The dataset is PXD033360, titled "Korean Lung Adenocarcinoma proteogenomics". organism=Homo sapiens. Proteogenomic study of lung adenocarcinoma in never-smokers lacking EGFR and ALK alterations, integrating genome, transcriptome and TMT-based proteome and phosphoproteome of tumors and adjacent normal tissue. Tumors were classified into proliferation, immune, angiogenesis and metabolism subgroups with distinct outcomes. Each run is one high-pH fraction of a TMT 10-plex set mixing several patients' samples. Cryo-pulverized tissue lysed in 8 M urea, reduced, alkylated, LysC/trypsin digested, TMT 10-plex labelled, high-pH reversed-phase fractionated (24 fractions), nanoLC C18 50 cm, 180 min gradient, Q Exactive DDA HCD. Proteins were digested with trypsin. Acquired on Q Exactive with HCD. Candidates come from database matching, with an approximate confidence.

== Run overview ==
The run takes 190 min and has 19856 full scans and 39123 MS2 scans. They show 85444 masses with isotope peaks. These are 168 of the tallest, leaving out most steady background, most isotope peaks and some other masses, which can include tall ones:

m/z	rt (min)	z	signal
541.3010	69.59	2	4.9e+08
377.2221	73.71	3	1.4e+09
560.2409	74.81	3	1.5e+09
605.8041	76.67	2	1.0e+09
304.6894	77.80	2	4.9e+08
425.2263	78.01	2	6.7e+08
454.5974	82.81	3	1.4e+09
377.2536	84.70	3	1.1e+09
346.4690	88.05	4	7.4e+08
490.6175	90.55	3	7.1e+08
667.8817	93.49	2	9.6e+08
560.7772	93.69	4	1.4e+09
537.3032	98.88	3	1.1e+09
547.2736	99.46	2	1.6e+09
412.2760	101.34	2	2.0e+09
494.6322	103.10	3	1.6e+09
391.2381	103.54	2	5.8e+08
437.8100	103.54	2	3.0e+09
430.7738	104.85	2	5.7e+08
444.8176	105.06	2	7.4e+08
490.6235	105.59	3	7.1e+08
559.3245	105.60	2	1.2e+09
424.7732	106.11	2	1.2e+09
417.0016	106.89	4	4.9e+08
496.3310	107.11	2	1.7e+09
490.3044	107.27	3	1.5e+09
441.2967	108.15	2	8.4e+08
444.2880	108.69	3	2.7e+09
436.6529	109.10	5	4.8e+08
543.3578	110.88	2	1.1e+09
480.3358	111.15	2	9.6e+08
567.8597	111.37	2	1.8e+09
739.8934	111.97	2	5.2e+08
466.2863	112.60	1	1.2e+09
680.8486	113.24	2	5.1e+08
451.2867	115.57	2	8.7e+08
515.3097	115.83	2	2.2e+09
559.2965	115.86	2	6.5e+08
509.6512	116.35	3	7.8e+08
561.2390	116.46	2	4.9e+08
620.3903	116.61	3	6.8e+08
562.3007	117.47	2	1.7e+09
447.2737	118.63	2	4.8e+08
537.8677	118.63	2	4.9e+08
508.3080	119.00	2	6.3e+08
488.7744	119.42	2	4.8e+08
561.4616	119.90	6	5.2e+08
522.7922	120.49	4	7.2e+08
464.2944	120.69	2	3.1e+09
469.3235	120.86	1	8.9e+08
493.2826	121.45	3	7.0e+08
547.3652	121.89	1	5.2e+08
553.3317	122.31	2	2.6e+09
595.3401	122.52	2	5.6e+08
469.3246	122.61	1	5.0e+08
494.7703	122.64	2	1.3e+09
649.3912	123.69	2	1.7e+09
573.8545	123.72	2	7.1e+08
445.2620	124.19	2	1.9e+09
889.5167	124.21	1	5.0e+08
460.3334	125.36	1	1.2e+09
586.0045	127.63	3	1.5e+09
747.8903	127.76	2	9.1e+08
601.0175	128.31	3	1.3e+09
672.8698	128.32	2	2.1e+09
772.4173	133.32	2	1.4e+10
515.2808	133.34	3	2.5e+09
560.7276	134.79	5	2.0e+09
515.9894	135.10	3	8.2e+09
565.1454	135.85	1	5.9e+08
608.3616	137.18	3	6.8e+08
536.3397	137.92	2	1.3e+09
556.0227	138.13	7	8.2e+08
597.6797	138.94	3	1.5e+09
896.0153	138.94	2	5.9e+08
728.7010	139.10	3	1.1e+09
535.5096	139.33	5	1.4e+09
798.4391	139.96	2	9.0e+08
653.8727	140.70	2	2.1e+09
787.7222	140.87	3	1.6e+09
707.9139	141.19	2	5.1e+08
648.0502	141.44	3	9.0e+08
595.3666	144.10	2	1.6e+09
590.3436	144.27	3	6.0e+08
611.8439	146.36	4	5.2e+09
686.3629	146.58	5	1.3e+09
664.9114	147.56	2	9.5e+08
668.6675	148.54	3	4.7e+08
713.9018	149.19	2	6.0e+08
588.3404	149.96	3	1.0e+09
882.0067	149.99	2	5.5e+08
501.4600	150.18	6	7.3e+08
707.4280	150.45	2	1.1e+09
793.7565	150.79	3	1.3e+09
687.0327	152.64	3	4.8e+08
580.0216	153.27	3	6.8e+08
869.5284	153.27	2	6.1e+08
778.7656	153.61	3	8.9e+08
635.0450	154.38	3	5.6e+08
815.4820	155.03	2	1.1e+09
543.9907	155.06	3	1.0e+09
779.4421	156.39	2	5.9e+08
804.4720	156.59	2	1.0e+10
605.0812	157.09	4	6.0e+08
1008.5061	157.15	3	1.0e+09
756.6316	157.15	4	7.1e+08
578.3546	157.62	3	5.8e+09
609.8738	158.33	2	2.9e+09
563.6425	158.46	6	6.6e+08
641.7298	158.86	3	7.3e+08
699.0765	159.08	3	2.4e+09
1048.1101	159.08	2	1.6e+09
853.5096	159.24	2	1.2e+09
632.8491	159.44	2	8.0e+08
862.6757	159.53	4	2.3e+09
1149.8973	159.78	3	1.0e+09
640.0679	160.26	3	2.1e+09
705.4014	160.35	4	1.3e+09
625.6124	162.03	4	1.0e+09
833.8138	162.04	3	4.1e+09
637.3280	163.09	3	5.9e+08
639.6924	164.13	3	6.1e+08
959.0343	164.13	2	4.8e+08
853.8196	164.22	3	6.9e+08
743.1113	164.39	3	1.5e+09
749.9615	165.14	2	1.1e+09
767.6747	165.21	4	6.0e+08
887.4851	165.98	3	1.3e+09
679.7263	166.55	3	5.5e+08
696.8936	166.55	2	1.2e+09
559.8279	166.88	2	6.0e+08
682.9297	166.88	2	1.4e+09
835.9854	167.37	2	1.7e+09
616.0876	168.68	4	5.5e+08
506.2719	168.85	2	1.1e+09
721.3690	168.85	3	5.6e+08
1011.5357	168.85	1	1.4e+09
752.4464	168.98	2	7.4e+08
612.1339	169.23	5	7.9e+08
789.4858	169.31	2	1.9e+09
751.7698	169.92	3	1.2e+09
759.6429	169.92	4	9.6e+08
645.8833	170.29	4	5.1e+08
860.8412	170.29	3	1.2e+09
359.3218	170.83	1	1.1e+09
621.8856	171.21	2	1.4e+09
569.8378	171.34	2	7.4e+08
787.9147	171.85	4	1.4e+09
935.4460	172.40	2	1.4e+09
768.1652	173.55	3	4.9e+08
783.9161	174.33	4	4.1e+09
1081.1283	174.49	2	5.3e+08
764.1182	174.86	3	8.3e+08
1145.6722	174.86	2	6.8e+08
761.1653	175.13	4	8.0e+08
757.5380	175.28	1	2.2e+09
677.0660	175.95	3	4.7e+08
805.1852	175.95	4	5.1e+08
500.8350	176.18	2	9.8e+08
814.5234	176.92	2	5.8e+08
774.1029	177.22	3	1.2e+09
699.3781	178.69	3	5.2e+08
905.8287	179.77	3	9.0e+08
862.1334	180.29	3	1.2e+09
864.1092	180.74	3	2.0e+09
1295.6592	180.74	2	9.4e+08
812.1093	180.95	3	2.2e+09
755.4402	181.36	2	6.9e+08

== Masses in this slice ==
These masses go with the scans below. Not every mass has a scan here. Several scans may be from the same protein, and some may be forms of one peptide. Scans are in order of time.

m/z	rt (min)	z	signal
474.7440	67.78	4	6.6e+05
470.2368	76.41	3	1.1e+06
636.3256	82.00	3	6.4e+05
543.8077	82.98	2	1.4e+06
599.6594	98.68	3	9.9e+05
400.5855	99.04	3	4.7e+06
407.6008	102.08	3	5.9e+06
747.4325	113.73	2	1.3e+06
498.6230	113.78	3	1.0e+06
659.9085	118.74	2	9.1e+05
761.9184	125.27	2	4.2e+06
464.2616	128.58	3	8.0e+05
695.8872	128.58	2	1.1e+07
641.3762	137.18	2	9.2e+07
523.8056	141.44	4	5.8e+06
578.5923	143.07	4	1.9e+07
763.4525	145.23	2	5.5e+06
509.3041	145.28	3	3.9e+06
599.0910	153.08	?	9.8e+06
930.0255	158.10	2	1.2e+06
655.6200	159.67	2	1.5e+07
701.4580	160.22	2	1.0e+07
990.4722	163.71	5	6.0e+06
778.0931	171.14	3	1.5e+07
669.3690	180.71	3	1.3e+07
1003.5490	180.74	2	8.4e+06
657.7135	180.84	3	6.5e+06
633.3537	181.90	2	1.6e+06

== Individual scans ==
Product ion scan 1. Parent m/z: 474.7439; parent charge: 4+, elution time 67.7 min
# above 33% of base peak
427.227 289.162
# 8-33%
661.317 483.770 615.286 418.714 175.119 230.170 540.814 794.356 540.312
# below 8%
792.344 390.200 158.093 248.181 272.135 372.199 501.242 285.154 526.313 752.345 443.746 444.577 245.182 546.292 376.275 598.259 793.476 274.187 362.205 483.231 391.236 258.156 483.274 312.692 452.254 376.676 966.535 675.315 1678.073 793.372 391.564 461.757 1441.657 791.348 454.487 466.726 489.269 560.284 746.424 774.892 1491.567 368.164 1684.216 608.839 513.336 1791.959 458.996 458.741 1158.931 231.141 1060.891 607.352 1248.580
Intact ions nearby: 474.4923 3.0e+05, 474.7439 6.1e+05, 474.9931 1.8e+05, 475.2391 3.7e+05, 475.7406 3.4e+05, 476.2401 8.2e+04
Proposed peptides: not identified

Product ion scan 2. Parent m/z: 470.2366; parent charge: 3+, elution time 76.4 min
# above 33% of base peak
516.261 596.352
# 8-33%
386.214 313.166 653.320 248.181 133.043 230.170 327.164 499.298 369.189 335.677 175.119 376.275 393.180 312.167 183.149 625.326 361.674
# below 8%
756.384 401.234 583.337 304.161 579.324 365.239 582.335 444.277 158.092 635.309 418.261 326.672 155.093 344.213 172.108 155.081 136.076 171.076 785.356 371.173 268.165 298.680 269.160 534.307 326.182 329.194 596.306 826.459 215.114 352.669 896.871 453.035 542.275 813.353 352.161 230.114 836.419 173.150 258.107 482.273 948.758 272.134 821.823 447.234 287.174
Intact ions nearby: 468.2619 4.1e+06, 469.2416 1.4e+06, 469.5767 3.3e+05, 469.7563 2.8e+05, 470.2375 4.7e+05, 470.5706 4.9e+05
Proposed peptides:
1) (tmt)-NGDHC(cam)PLGPGR | 0.99
Identified fragments:
y1 175.119
y3 329.194
y4 386.214
y5 499.298
y6 596.352
y6²⁺ 298.680
y7 756.384
b1 344.213
b2 401.234
b3 516.261
b4 653.320
b4²⁺ 327.164
b5 813.353
y1-NH3 158.092
y2-NH3 215.114
y3-NH3 312.167
y4-NH3 369.189
y5-NH3 482.273
y6-NH3 579.324
b4-H2O 635.309
a4 625.326
a5 785.356
int. GP 155.081
int. PLG 268.165
int. C(cam)PL 371.173
immonium C(cam) 133.043
intact tag 230.170

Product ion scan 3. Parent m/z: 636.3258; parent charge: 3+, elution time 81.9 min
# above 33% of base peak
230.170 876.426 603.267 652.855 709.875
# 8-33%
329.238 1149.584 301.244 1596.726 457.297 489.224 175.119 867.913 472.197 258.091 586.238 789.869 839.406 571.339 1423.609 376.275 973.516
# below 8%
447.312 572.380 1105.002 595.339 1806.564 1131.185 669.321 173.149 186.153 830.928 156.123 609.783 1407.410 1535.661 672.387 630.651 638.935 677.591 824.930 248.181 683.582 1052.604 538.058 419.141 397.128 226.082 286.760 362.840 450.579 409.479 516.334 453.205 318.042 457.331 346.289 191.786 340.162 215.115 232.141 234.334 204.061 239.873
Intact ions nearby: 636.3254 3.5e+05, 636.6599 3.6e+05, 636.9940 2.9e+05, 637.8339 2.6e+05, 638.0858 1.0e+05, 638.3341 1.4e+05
Proposed peptides:
1) (tmt)-VQNTC(cam)K(tmt)DNPC(cam)GR | 0.99
Identified fragments:
y1 175.119
y2 232.141
y4 489.224
y5 603.267
y11²⁺ 789.869
b1 329.238
b2 457.297
b3 571.339
b4 672.387
b6²⁺ 595.339
b7²⁺ 652.855
b8²⁺ 709.875
y2-NH3 215.115
y4-NH3 472.197
y5-NH3 586.238
y8-NH3²⁺ 609.783
a1 301.244
precursor-NH3³⁺ 630.651
int. PC(cam) 258.091
intact tag 230.170

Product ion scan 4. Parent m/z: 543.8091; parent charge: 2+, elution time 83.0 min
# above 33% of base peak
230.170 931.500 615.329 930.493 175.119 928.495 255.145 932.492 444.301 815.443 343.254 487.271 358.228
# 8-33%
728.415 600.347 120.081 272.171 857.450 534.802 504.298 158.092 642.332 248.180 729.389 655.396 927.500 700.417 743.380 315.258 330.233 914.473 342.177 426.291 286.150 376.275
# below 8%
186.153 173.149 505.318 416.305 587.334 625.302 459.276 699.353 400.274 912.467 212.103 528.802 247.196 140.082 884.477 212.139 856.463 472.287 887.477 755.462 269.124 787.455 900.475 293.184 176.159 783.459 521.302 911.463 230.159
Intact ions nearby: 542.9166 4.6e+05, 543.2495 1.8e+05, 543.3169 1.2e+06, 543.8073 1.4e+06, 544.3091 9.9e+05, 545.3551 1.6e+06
Proposed peptides:
1) (tmt)-QEQLSPR | 0.99
Identified fragments:
y1 175.119
y2 272.171
y4 472.287
y5 600.347
y6 729.389
b1 358.228
b2 487.271
b3 615.329
b4 728.415
b5 815.443
y1-NH3 158.092
y2-NH3 255.145
y3-NH3 342.177
a1 330.233
a2 459.276
a3 587.334
a4 700.417
a5 787.455
precursor-H2O²⁺ 534.802
intact tag 230.170

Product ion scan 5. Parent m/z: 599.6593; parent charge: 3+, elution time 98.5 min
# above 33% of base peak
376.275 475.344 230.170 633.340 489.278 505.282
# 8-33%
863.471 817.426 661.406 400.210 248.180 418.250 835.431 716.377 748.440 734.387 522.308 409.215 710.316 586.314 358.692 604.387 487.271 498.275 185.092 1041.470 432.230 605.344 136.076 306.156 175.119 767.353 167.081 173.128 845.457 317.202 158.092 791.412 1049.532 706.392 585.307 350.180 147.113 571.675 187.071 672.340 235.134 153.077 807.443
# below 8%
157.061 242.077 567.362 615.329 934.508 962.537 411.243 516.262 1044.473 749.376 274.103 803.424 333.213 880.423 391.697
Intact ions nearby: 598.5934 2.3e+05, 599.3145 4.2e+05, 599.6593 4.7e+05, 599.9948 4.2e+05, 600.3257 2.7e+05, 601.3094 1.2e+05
Proposed peptides:
1) (tmt)-STSQTTVDSGEVK(tmt) | 0.99
Identified fragments:
y1 376.275
y2 475.344
y3 604.387
y4 661.406
y5 748.440
y6 863.471
y7 962.537
b1 317.202
b2 418.250
b3 505.282
b4 633.340
b5 734.387
b6 835.431
b7 934.508
b8 1049.532
y6-H2O 845.457
b3-H2O 487.271
b4-H2O 615.329
b5-H2O 716.377
b6-H2O 817.426
a4 605.344
a5 706.392
a6 807.443
int. GE 187.071
int. SGE 274.103
intact tag 230.170

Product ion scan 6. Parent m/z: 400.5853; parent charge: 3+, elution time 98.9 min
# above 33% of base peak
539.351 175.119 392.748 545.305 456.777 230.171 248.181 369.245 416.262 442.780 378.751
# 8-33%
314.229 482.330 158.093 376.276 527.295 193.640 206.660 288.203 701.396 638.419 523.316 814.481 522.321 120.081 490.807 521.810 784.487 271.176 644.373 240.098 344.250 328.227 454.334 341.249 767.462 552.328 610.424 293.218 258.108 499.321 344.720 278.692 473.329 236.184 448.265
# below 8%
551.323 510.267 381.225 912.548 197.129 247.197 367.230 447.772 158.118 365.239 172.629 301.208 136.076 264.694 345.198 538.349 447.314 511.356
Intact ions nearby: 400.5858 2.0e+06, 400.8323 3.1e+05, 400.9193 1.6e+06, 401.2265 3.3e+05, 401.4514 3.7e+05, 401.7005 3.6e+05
Proposed peptides:
1) (tmt)-RLGVEQLR | 0.99
Identified fragments:
y1 175.119
y2 288.203
y3 416.262
y4 545.305
y5 644.373
y6 701.396
y7 814.481
b1²⁺ 193.640
b3²⁺ 278.692
b4²⁺ 328.227
b5 784.487
b5²⁺ 392.748
b6 912.548
b6²⁺ 456.777
y1-NH3 158.093
y2-NH3 271.176
y4-H2O 527.295
b2-NH3 482.330
b3-NH3 539.351
b4-NH3 638.419
b5-NH3 767.462
b6-H2O²⁺ 447.772
b6-NH3²⁺ 448.265
int. EQ-H2O 240.098
int. EQ 258.108
intact tag 230.171

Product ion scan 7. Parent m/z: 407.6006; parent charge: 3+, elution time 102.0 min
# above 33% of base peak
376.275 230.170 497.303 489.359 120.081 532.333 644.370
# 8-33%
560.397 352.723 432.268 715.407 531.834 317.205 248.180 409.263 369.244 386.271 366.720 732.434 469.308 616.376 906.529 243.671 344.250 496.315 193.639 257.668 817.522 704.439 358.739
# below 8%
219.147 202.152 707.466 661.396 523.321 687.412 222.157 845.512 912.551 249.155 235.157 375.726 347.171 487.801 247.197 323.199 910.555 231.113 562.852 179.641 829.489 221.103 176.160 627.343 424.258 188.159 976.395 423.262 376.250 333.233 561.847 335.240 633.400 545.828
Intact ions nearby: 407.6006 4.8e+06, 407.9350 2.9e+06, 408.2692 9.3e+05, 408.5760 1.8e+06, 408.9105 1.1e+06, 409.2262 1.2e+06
Proposed peptides:
1) (tmt)-GVQFALK(tmt) | 0.80
2) something unlisted | 0.20
Identified fragments:
y1 376.275
y2 489.359
y3 560.397
y4 707.466
b4 661.396
b5 732.434
b6 845.512
b3-H2O 496.315
b4-NH3 644.370
b5-NH3 715.407
int. QFA 347.171
immonium F 120.081
intact tag 230.170

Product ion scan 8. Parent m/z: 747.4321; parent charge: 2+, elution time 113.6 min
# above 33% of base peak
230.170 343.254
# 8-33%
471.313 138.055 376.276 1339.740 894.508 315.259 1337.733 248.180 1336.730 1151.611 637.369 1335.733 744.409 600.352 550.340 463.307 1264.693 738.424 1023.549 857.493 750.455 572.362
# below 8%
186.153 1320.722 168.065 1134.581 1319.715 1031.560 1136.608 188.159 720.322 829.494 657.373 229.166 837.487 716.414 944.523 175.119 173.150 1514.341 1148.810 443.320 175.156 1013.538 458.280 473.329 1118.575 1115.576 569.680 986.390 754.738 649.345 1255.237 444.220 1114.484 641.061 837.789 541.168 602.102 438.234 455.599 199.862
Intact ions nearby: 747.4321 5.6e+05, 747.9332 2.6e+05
Proposed peptides:
1) (tmt)-LQEGSLSSSK(tmt) | 0.99
Identified fragments:
y1 376.276
y2 463.307
y3 550.340
y4 637.369
y5 750.455
y6 837.487
y7 894.508
y8 1023.549
y9 1151.611
b1 343.254
b2 471.313
b3 600.352
b4 657.373
b5 744.409
b6 857.493
b7 944.523
b8 1031.560
y9-NH3 1134.581
b8-H2O 1013.538
a1 315.259
a2 443.320
a3 572.362
a5 716.414
a6 829.494
precursor-H2O²⁺ 738.424
intact tag 230.170

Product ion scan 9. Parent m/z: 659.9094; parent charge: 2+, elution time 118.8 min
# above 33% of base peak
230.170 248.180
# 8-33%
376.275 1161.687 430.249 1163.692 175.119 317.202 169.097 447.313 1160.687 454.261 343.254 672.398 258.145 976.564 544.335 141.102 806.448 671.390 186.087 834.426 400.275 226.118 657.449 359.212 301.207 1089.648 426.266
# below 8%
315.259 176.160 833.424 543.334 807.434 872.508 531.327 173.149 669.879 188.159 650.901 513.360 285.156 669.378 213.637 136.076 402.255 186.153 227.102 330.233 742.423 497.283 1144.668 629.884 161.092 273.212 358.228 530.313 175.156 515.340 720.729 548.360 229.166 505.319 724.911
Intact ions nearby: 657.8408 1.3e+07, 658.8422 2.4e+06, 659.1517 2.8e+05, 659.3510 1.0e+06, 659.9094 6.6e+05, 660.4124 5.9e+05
Proposed peptides:
1) (tmt)-LGLGNSTAK(tmt) | 0.99
Identified fragments:
y1 376.275
y2 447.313
y3 548.360
y8 976.564
b1 343.254
b2 400.275
b3 513.360
b7 872.508
a1 315.259
precursor-H2O²⁺ 650.901
intact tag 230.170

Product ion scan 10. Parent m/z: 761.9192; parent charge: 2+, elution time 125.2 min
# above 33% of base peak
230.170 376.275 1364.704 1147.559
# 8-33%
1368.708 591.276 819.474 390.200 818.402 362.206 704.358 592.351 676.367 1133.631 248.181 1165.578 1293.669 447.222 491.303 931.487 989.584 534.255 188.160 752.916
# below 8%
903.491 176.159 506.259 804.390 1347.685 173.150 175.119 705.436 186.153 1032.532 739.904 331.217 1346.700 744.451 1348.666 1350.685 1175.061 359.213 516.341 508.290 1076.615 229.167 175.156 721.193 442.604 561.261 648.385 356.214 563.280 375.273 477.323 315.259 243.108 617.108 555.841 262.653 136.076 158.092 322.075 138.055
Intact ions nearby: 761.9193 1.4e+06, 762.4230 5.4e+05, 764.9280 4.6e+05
Proposed peptides:
1) (tmt)-C(cam)GSGLGGLTDK(tmt) | 0.99
Identified fragments:
y1 376.275
y2 491.303
y3 592.351
y4 705.436
y6 819.474
y8 989.584
y9 1076.615
y10 1133.631
b1 390.200
b2 447.222
b3 534.255
b4 591.276
b5 704.358
b7 818.402
b8 931.487
b9 1032.532
b10 1147.559
y5-H2O 744.451
a1 362.206
a3 506.259
a4 563.280
a5 676.367
a8 903.491
precursor-H2O²⁺ 752.916
intact tag 230.170

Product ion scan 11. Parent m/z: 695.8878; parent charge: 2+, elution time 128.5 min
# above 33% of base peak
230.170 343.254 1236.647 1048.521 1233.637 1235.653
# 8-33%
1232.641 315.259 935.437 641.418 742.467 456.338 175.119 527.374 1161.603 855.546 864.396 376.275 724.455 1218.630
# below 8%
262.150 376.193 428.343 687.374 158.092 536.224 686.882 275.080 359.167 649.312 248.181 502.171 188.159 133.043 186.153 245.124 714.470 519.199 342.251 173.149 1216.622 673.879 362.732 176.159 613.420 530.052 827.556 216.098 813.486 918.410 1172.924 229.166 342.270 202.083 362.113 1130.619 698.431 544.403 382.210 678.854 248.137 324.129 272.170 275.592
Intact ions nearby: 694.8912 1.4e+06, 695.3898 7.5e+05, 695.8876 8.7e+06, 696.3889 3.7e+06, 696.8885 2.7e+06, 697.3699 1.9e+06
Proposed peptides:
1) (tmt)-LIANTLC(cam)NSR | 0.99
Identified fragments:
y1 175.119
y2 262.150
y3 376.193
y4 536.224
y5 649.312
y7 864.396
y8 935.437
y9 1048.521
b1 343.254
b2 456.338
b3 527.374
b4 641.418
b5 742.467
b6 855.546
y1-NH3 158.092
y2-NH3 245.124
y3-NH3 359.167
y4-NH3 519.199
y8-NH3 918.410
b5-H2O 724.455
a1 315.259
a2 428.343
a4 613.420
a5 714.470
a6 827.556
precursor-H2O²⁺ 686.882
precursor-NH3²⁺ 687.374
int. NS 202.083
int. NT 216.098
int. C(cam)N 275.080
int. C(cam)NS 362.113
immonium C(cam) 133.043
intact tag 230.170

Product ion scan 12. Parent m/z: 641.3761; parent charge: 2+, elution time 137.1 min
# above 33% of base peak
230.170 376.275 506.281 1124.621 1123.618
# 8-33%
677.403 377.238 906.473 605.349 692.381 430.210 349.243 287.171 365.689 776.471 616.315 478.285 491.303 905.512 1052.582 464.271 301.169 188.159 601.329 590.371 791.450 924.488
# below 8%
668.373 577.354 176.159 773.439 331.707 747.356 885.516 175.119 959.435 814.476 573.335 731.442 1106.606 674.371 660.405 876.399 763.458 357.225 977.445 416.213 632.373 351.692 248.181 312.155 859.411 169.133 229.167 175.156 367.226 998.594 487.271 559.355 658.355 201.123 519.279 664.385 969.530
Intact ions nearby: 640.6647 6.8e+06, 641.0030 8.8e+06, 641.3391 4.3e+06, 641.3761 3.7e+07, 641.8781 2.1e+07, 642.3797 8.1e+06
Proposed peptides:
1) (tmt)-FLDSVDK(tmt) | 0.55
2) something unlisted | 0.45
Identified fragments:
y1 376.275
y2 491.303
y3 590.371
y4 677.403
y6 905.512
b1 377.238
b3 605.349
b4 692.381
b5 791.450
b6 906.473
b4-H2O 674.371
b5-H2O 773.439
a1 349.243
a3 577.354
a4 664.385
a5 763.458
precursor-H2O²⁺ 632.373
intact tag 230.170

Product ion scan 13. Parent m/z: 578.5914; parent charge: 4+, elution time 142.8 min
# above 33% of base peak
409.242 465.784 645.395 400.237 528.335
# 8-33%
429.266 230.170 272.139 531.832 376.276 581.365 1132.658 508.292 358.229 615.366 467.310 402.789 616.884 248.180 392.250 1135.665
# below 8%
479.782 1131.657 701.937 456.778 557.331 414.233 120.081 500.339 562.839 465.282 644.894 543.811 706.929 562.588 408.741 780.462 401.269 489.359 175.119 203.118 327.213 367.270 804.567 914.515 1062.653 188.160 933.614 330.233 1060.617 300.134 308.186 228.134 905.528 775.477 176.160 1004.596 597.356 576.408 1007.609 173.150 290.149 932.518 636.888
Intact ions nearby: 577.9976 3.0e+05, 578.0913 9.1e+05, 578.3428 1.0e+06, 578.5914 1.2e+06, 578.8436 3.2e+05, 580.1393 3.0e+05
Proposed peptides:
1) (tmt)-QAVSM(ox)FLGAVEEAK(tmt)K(tmt) | 0.90
Identified fragments:
y1 376.276
y2²⁺ 367.270
y3 804.567
y3²⁺ 402.789
y4 933.614
y4²⁺ 467.310
y5 1062.653
y5²⁺ 531.832
y6²⁺ 581.365
y7²⁺ 616.884
y8²⁺ 645.395
y9²⁺ 701.937
y10²⁺ 775.477
b1 358.229
b2 429.266
b3 528.335
b4 615.366
b4-H2O 597.356
a1 330.233
a2 401.269
a3 500.339
precursor-CH4SO⁴⁺ 562.588
int. GAV 228.134
immonium F 120.081
intact tag 230.170
precursor-CH4SO⁴⁺ isotope 562.839

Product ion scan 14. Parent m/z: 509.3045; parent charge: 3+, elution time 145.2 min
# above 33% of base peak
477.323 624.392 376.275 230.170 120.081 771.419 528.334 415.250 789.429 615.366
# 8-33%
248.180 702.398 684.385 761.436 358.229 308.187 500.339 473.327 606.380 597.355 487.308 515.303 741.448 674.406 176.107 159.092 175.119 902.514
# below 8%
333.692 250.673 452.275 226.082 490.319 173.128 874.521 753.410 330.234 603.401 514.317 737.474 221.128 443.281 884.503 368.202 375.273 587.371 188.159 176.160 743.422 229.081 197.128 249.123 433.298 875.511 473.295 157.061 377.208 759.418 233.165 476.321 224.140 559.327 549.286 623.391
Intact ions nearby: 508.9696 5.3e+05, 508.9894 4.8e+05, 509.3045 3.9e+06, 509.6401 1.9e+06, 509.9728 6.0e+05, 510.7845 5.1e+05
Proposed peptides:
1) (tmt)-QGLSSSIFTK(tmt) | 0.99
Identified fragments:
y1 376.275
y2 477.323
y3 624.392
y4 737.474
b1 358.229
b2 415.250
b3 528.334
b4 615.366
b5 702.398
b6 789.429
b7 902.514
y3-H2O 606.380
b4-H2O 597.355
b5-H2O 684.385
b6-H2O 771.419
b7-H2O 884.503
a1 330.234
a3 500.339
a4 587.371
a5 674.406
a6 761.436
a7 874.521
int. FT-CO 221.128
int. FT 249.123
immonium F 120.081
intact tag 230.170

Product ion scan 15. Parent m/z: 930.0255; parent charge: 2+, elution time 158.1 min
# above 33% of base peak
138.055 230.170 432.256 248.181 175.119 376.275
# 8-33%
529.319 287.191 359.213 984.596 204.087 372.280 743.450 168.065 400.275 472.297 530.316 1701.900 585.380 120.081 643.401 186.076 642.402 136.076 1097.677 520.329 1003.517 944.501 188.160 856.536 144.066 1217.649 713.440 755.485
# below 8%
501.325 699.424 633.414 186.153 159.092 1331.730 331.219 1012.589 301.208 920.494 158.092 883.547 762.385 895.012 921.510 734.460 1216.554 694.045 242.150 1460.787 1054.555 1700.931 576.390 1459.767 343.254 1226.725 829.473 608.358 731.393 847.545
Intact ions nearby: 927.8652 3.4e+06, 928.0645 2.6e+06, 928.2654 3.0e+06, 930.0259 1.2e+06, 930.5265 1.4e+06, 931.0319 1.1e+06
Proposed peptides:
1) (tmt)-GIELTLQIQSDTGVR | 0.99
Identified fragments:
y1 175.119
y4 432.256
y9 1003.517
y11 1217.649
y13 1459.767
b1 287.191
b2 400.275
b3 529.319
b4 642.402
b5 743.450
b6 856.536
b7 984.596
b8 1097.677
y1-NH3 158.092
a2 372.280
a3 501.325
precursor-NH3²⁺ 921.510
intact tag 230.170

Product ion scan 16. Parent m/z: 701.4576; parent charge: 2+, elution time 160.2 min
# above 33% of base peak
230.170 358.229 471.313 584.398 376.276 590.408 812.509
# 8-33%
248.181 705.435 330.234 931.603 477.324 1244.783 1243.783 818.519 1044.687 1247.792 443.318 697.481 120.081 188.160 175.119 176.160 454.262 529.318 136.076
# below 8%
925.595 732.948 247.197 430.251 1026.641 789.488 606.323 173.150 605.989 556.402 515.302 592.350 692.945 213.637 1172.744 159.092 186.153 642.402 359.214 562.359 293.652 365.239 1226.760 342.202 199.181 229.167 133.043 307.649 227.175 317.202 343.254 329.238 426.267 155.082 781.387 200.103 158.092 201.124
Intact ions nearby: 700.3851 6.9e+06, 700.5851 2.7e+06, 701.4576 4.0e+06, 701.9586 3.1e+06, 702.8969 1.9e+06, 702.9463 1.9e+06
Proposed peptides:
1) (tmt)-QILIDLTK(tmt) | 0.99
Identified fragments:
y1 376.276
y2 477.324
y3 590.408
y4 705.435
y5 818.519
y6 931.603
y7 1044.687
b1 358.229
b2 471.313
b3 584.398
b4 697.481
b5 812.509
b6 925.595
b7 1026.641
a1 330.234
a2 443.318
a3 556.402
precursor-NH3²⁺ 692.945
int. IL-CO 199.181
int. IL 227.175
int. LID 342.202
intact tag 230.170

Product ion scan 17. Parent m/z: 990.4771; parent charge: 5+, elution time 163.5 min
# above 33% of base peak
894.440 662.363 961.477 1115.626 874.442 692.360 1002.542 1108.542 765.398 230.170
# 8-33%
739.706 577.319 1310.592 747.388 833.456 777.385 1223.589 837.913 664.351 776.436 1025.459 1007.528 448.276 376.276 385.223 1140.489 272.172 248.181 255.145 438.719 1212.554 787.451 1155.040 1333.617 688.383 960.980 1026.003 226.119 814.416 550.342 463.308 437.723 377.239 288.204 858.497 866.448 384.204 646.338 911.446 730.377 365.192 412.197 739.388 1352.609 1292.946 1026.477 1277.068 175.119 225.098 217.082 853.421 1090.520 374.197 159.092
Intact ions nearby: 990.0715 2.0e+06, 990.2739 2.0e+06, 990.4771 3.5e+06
Proposed peptides:
1) (tmt)-FAESTEISELSHNFVM(ox)VNLEDEEEPK(tmt)DEDFSPDGGYIPR with an M+2 precursor | 0.90
2) (tmt)-FAESTEISELSHNFVM(ox)VN(deam)LEDEEEPK(tmt)DEDFSPDGGYIPR with an M+1 precursor | 0.10
Identified fragments under the best match:
y1 175.119
y2 272.172
y6 662.363
y7 777.385
y8 874.442
y8²⁺ 437.723
y9 961.477
y10 1108.542
y12 1352.609
y16²⁺ 1026.003
y17²⁺ 1090.520
y18²⁺ 1155.040
y19²⁺ 1212.554
y20²⁺ 1277.068
y21²⁺ 1333.617
b1 377.239
b2 448.276
b3 577.319
b4 664.351
b5 765.398
b6 894.440
b7 1007.528
b9 1223.589
b13²⁺ 837.913
b14²⁺ 911.446
b15²⁺ 960.980
y2-NH3 255.145
b4-H2O 646.338
b5-H2O 747.388
a6 866.448
int. ES 217.082
int. SH 225.098
int. PK(tmt)DED 814.416
intact tag 230.170

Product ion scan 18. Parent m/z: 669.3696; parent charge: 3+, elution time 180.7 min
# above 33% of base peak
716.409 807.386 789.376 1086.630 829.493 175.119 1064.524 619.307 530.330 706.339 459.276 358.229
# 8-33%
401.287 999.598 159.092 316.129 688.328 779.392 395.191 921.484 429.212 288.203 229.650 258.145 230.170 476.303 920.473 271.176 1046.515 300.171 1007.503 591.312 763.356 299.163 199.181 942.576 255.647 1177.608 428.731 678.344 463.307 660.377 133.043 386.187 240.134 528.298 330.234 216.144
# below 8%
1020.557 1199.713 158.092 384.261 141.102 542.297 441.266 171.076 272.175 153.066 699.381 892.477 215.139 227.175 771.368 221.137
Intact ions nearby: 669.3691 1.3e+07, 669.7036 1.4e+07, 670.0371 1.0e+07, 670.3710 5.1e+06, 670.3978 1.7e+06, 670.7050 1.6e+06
Proposed peptides:
1) (tmt)-QTC(cam)STLSGLLWELIR | 0.99
Identified fragments:
y1 175.119
y2 288.203
y3 401.287
y4 530.330
y5 716.409
y6 829.493
y7 942.576
y8 999.598
y9 1086.630
y10 1199.713
b1 358.229
b2 459.276
b3 619.307
b4 706.339
b5 807.386
b6 920.473
b7 1007.503
b8 1064.524
b9 1177.608
y1-NH3 158.092
y2-NH3 271.176
y3-NH3 384.261
y5-NH3 699.381
b2-H2O 441.266
b4-H2O 688.328
b5-H2O 789.376
b8-H2O 1046.515
a1 330.234
a3 591.312
a4 678.344
a5 779.392
a6 892.477
int. LL-CO 199.181
int. TL 215.139
int. LL 227.175
int. LSG-H2O 240.134
int. LSG 258.145
int. LW-CO 272.175
int. LW 300.171
int. WE 316.129
int. LWE 429.212
int. LLWE 542.297
immonium C(cam) 133.043
immonium W 159.092
intact tag 230.170

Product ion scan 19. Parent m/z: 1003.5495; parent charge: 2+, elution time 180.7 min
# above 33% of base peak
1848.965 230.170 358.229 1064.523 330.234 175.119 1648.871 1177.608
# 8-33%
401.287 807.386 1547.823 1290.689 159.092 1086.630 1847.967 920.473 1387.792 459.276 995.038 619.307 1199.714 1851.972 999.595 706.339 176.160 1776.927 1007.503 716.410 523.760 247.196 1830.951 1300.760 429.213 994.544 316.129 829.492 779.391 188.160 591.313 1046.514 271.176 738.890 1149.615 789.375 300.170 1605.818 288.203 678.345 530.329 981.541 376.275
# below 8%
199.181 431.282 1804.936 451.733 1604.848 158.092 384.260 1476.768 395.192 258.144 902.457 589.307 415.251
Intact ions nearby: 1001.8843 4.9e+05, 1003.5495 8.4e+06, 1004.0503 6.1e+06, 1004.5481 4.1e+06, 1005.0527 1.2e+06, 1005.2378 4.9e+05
The same neutral mass as scan 18, at another charge and at about the same time. The peaks in common include that scan's y2, y3, y4, y5, y6, y8, y9 and y10.
Proposed peptides:
1) (tmt)-QTC(cam)STLSGLLWELIR | 0.99
Identified fragments:
y1 175.119
y2 288.203
y3 401.287
y4 530.329
y5 716.410
y6 829.492
y8 999.595
y9 1086.630
y10 1199.714
y11 1300.760
y12 1387.792
y13 1547.823
y14 1648.871
b1 358.229
b2 459.276
b3 619.307
b4 706.339
b5 807.386
b6 920.473
b7 1007.503
b8 1064.523
b9 1177.608
b10 1290.689
b11 1476.768
b12 1605.818
y1-NH3 158.092
y2-NH3 271.176
y3-NH3 384.260
b5-H2O 789.375
b6-H2O 902.457
b8-H2O 1046.514
a1 330.234
a2 431.282
a3 591.313
a4 678.345
a5 779.391
a9 1149.615
precursor-H2O²⁺ 994.544
precursor-NH3²⁺ 995.038
int. LSG 258.144
int. LW 300.170
int. WE 316.129
int. LWE 429.213
immonium W 159.092
intact tag 230.170

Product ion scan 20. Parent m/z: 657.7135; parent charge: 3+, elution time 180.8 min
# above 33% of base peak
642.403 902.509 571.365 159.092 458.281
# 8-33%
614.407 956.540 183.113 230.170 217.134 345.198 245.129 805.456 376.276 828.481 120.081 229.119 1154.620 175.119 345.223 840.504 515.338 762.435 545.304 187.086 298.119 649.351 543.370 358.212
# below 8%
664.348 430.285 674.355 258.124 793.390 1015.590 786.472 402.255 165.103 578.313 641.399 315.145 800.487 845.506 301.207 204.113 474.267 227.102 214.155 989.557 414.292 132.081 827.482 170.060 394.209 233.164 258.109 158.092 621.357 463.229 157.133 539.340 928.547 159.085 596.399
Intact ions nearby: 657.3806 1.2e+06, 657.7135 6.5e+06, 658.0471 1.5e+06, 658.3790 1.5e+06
Proposed peptides:
1) (tmt)-DLIAWQIPFLAEGIR | 0.99
Identified fragments:
y1 175.119
y3 345.223
y4 474.267
y5 545.304
y7 805.456
y8 902.509
y9 1015.590
b1 345.198
b2 458.281
b3 571.365
b4 642.403
b5 828.481
b6 956.540
y1-NH3 158.092
a2 430.285
a3 543.370
a4 614.407
a5 800.487
a6 928.547
int. PF-CO 217.134
int. PF 245.129
int. AEG 258.109
int. AW 258.124
int. WQ 315.145
int. IPF 358.212
immonium F 120.081
immonium W 159.092
intact tag 230.170

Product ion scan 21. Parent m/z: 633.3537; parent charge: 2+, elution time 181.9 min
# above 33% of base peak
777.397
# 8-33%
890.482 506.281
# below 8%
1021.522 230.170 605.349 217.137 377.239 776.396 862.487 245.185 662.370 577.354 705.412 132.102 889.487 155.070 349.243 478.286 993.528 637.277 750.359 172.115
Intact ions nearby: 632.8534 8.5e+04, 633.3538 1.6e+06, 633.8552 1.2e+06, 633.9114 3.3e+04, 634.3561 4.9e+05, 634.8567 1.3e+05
Proposed peptides:
1) (tmt)-FEVGDIMLI | 0.99
Identified fragments:
y1 132.102
y2 245.185
b1 377.239
b2 506.281
b3 605.349
b4 662.370
b5 777.397
b6 890.482
b7 1021.522
a1 349.243
a2 478.286
a3 577.354
a6 862.487
a7 993.528
intact tag 230.170

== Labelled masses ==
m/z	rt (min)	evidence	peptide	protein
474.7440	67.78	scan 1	unlabelled	-
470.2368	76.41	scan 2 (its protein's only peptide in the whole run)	(tmt)-NGDHC(cam)PLGPGR	GDF15 (rests on one peptide)
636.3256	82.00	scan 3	(tmt)-VQNTC(cam)K(tmt)DNPC(cam)GR	HABP2
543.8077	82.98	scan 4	(tmt)-QEQLSPR	NCOR2
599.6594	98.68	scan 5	(tmt)-STSQTTVDSGEVK(tmt)	COQ3
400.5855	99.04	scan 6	(tmt)-RLGVEQLR	PTPMT1
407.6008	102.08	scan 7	(tmt)-GVQFALK(tmt) (uncertain)	PTPMT1, if the peptide is right
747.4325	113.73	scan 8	(tmt)-LQEGSLSSSK(tmt)	NCOR2
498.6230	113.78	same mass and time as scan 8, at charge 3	(tmt)-LQEGSLSSSK(tmt)	NCOR2
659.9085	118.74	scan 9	(tmt)-LGLGNSTAK(tmt)	HERC1
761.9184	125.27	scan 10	(tmt)-C(cam)GSGLGGLTDK(tmt)	PNP
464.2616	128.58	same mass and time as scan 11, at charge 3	(tmt)-LIANTLC(cam)NSR	HABP2
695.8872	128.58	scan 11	(tmt)-LIANTLC(cam)NSR	HABP2
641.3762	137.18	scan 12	(tmt)-FLDSVDK(tmt) (uncertain)	-
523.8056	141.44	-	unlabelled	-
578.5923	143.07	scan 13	(tmt)-QAVSM(ox)FLGAVEEAK(tmt)K(tmt)	ALDH7A1
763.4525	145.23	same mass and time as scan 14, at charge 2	(tmt)-QGLSSSIFTK(tmt)	ALDH7A1
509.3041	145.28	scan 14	(tmt)-QGLSSSIFTK(tmt)	ALDH7A1
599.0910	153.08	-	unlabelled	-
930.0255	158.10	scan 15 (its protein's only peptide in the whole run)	(tmt)-GIELTLQIQSDTGVR	SHMT1 (rests on one peptide)
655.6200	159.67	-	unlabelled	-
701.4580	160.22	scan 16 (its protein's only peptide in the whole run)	(tmt)-QILIDLTK(tmt)	HKDC1 (rests on one peptide)
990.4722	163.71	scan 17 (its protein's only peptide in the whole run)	(tmt)-FAESTEISELSHNFVM(ox)VNLEDEEEPK(tmt)DEDFSPDGGYIPR with an M+2 precursor	TXNDC12 (rests on one peptide)
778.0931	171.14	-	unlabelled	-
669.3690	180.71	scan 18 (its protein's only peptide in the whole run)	(tmt)-QTC(cam)STLSGLLWELIR	ASL (rests on one peptide)
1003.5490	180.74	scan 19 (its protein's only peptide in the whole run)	(tmt)-QTC(cam)STLSGLLWELIR	ASL (rests on one peptide)
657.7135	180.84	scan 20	(tmt)-DLIAWQIPFLAEGIR	DOCK1
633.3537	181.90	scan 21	(tmt)-FEVGDIMLI	PNP

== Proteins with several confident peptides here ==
- Scans 3 and 11: 2 peptides of Factor VII-activating protease (HABP2, Q14520). These scans cover residues 111-122 and 471-480 of its 560 residues.
- Scans 4 and 8: 2 peptides of Nuclear receptor corepressor 2 (NCOR2, Q9Y618). These scans cover residues 1169-1175 and 1569-1578 of its 2514 residues.
- Scans 10 and 21: 2 peptides of Purine nucleoside phosphorylase (PNP, P00491). These scans cover residues 31-41 and 124-132 of its 289 residues.
- Scans 13 and 14: 2 peptides of Alpha-aminoadipic semialdehyde dehydrogenase (ALDH7A1, P49419). These scans cover residues 376-390 and 453-462 of its 539 residues.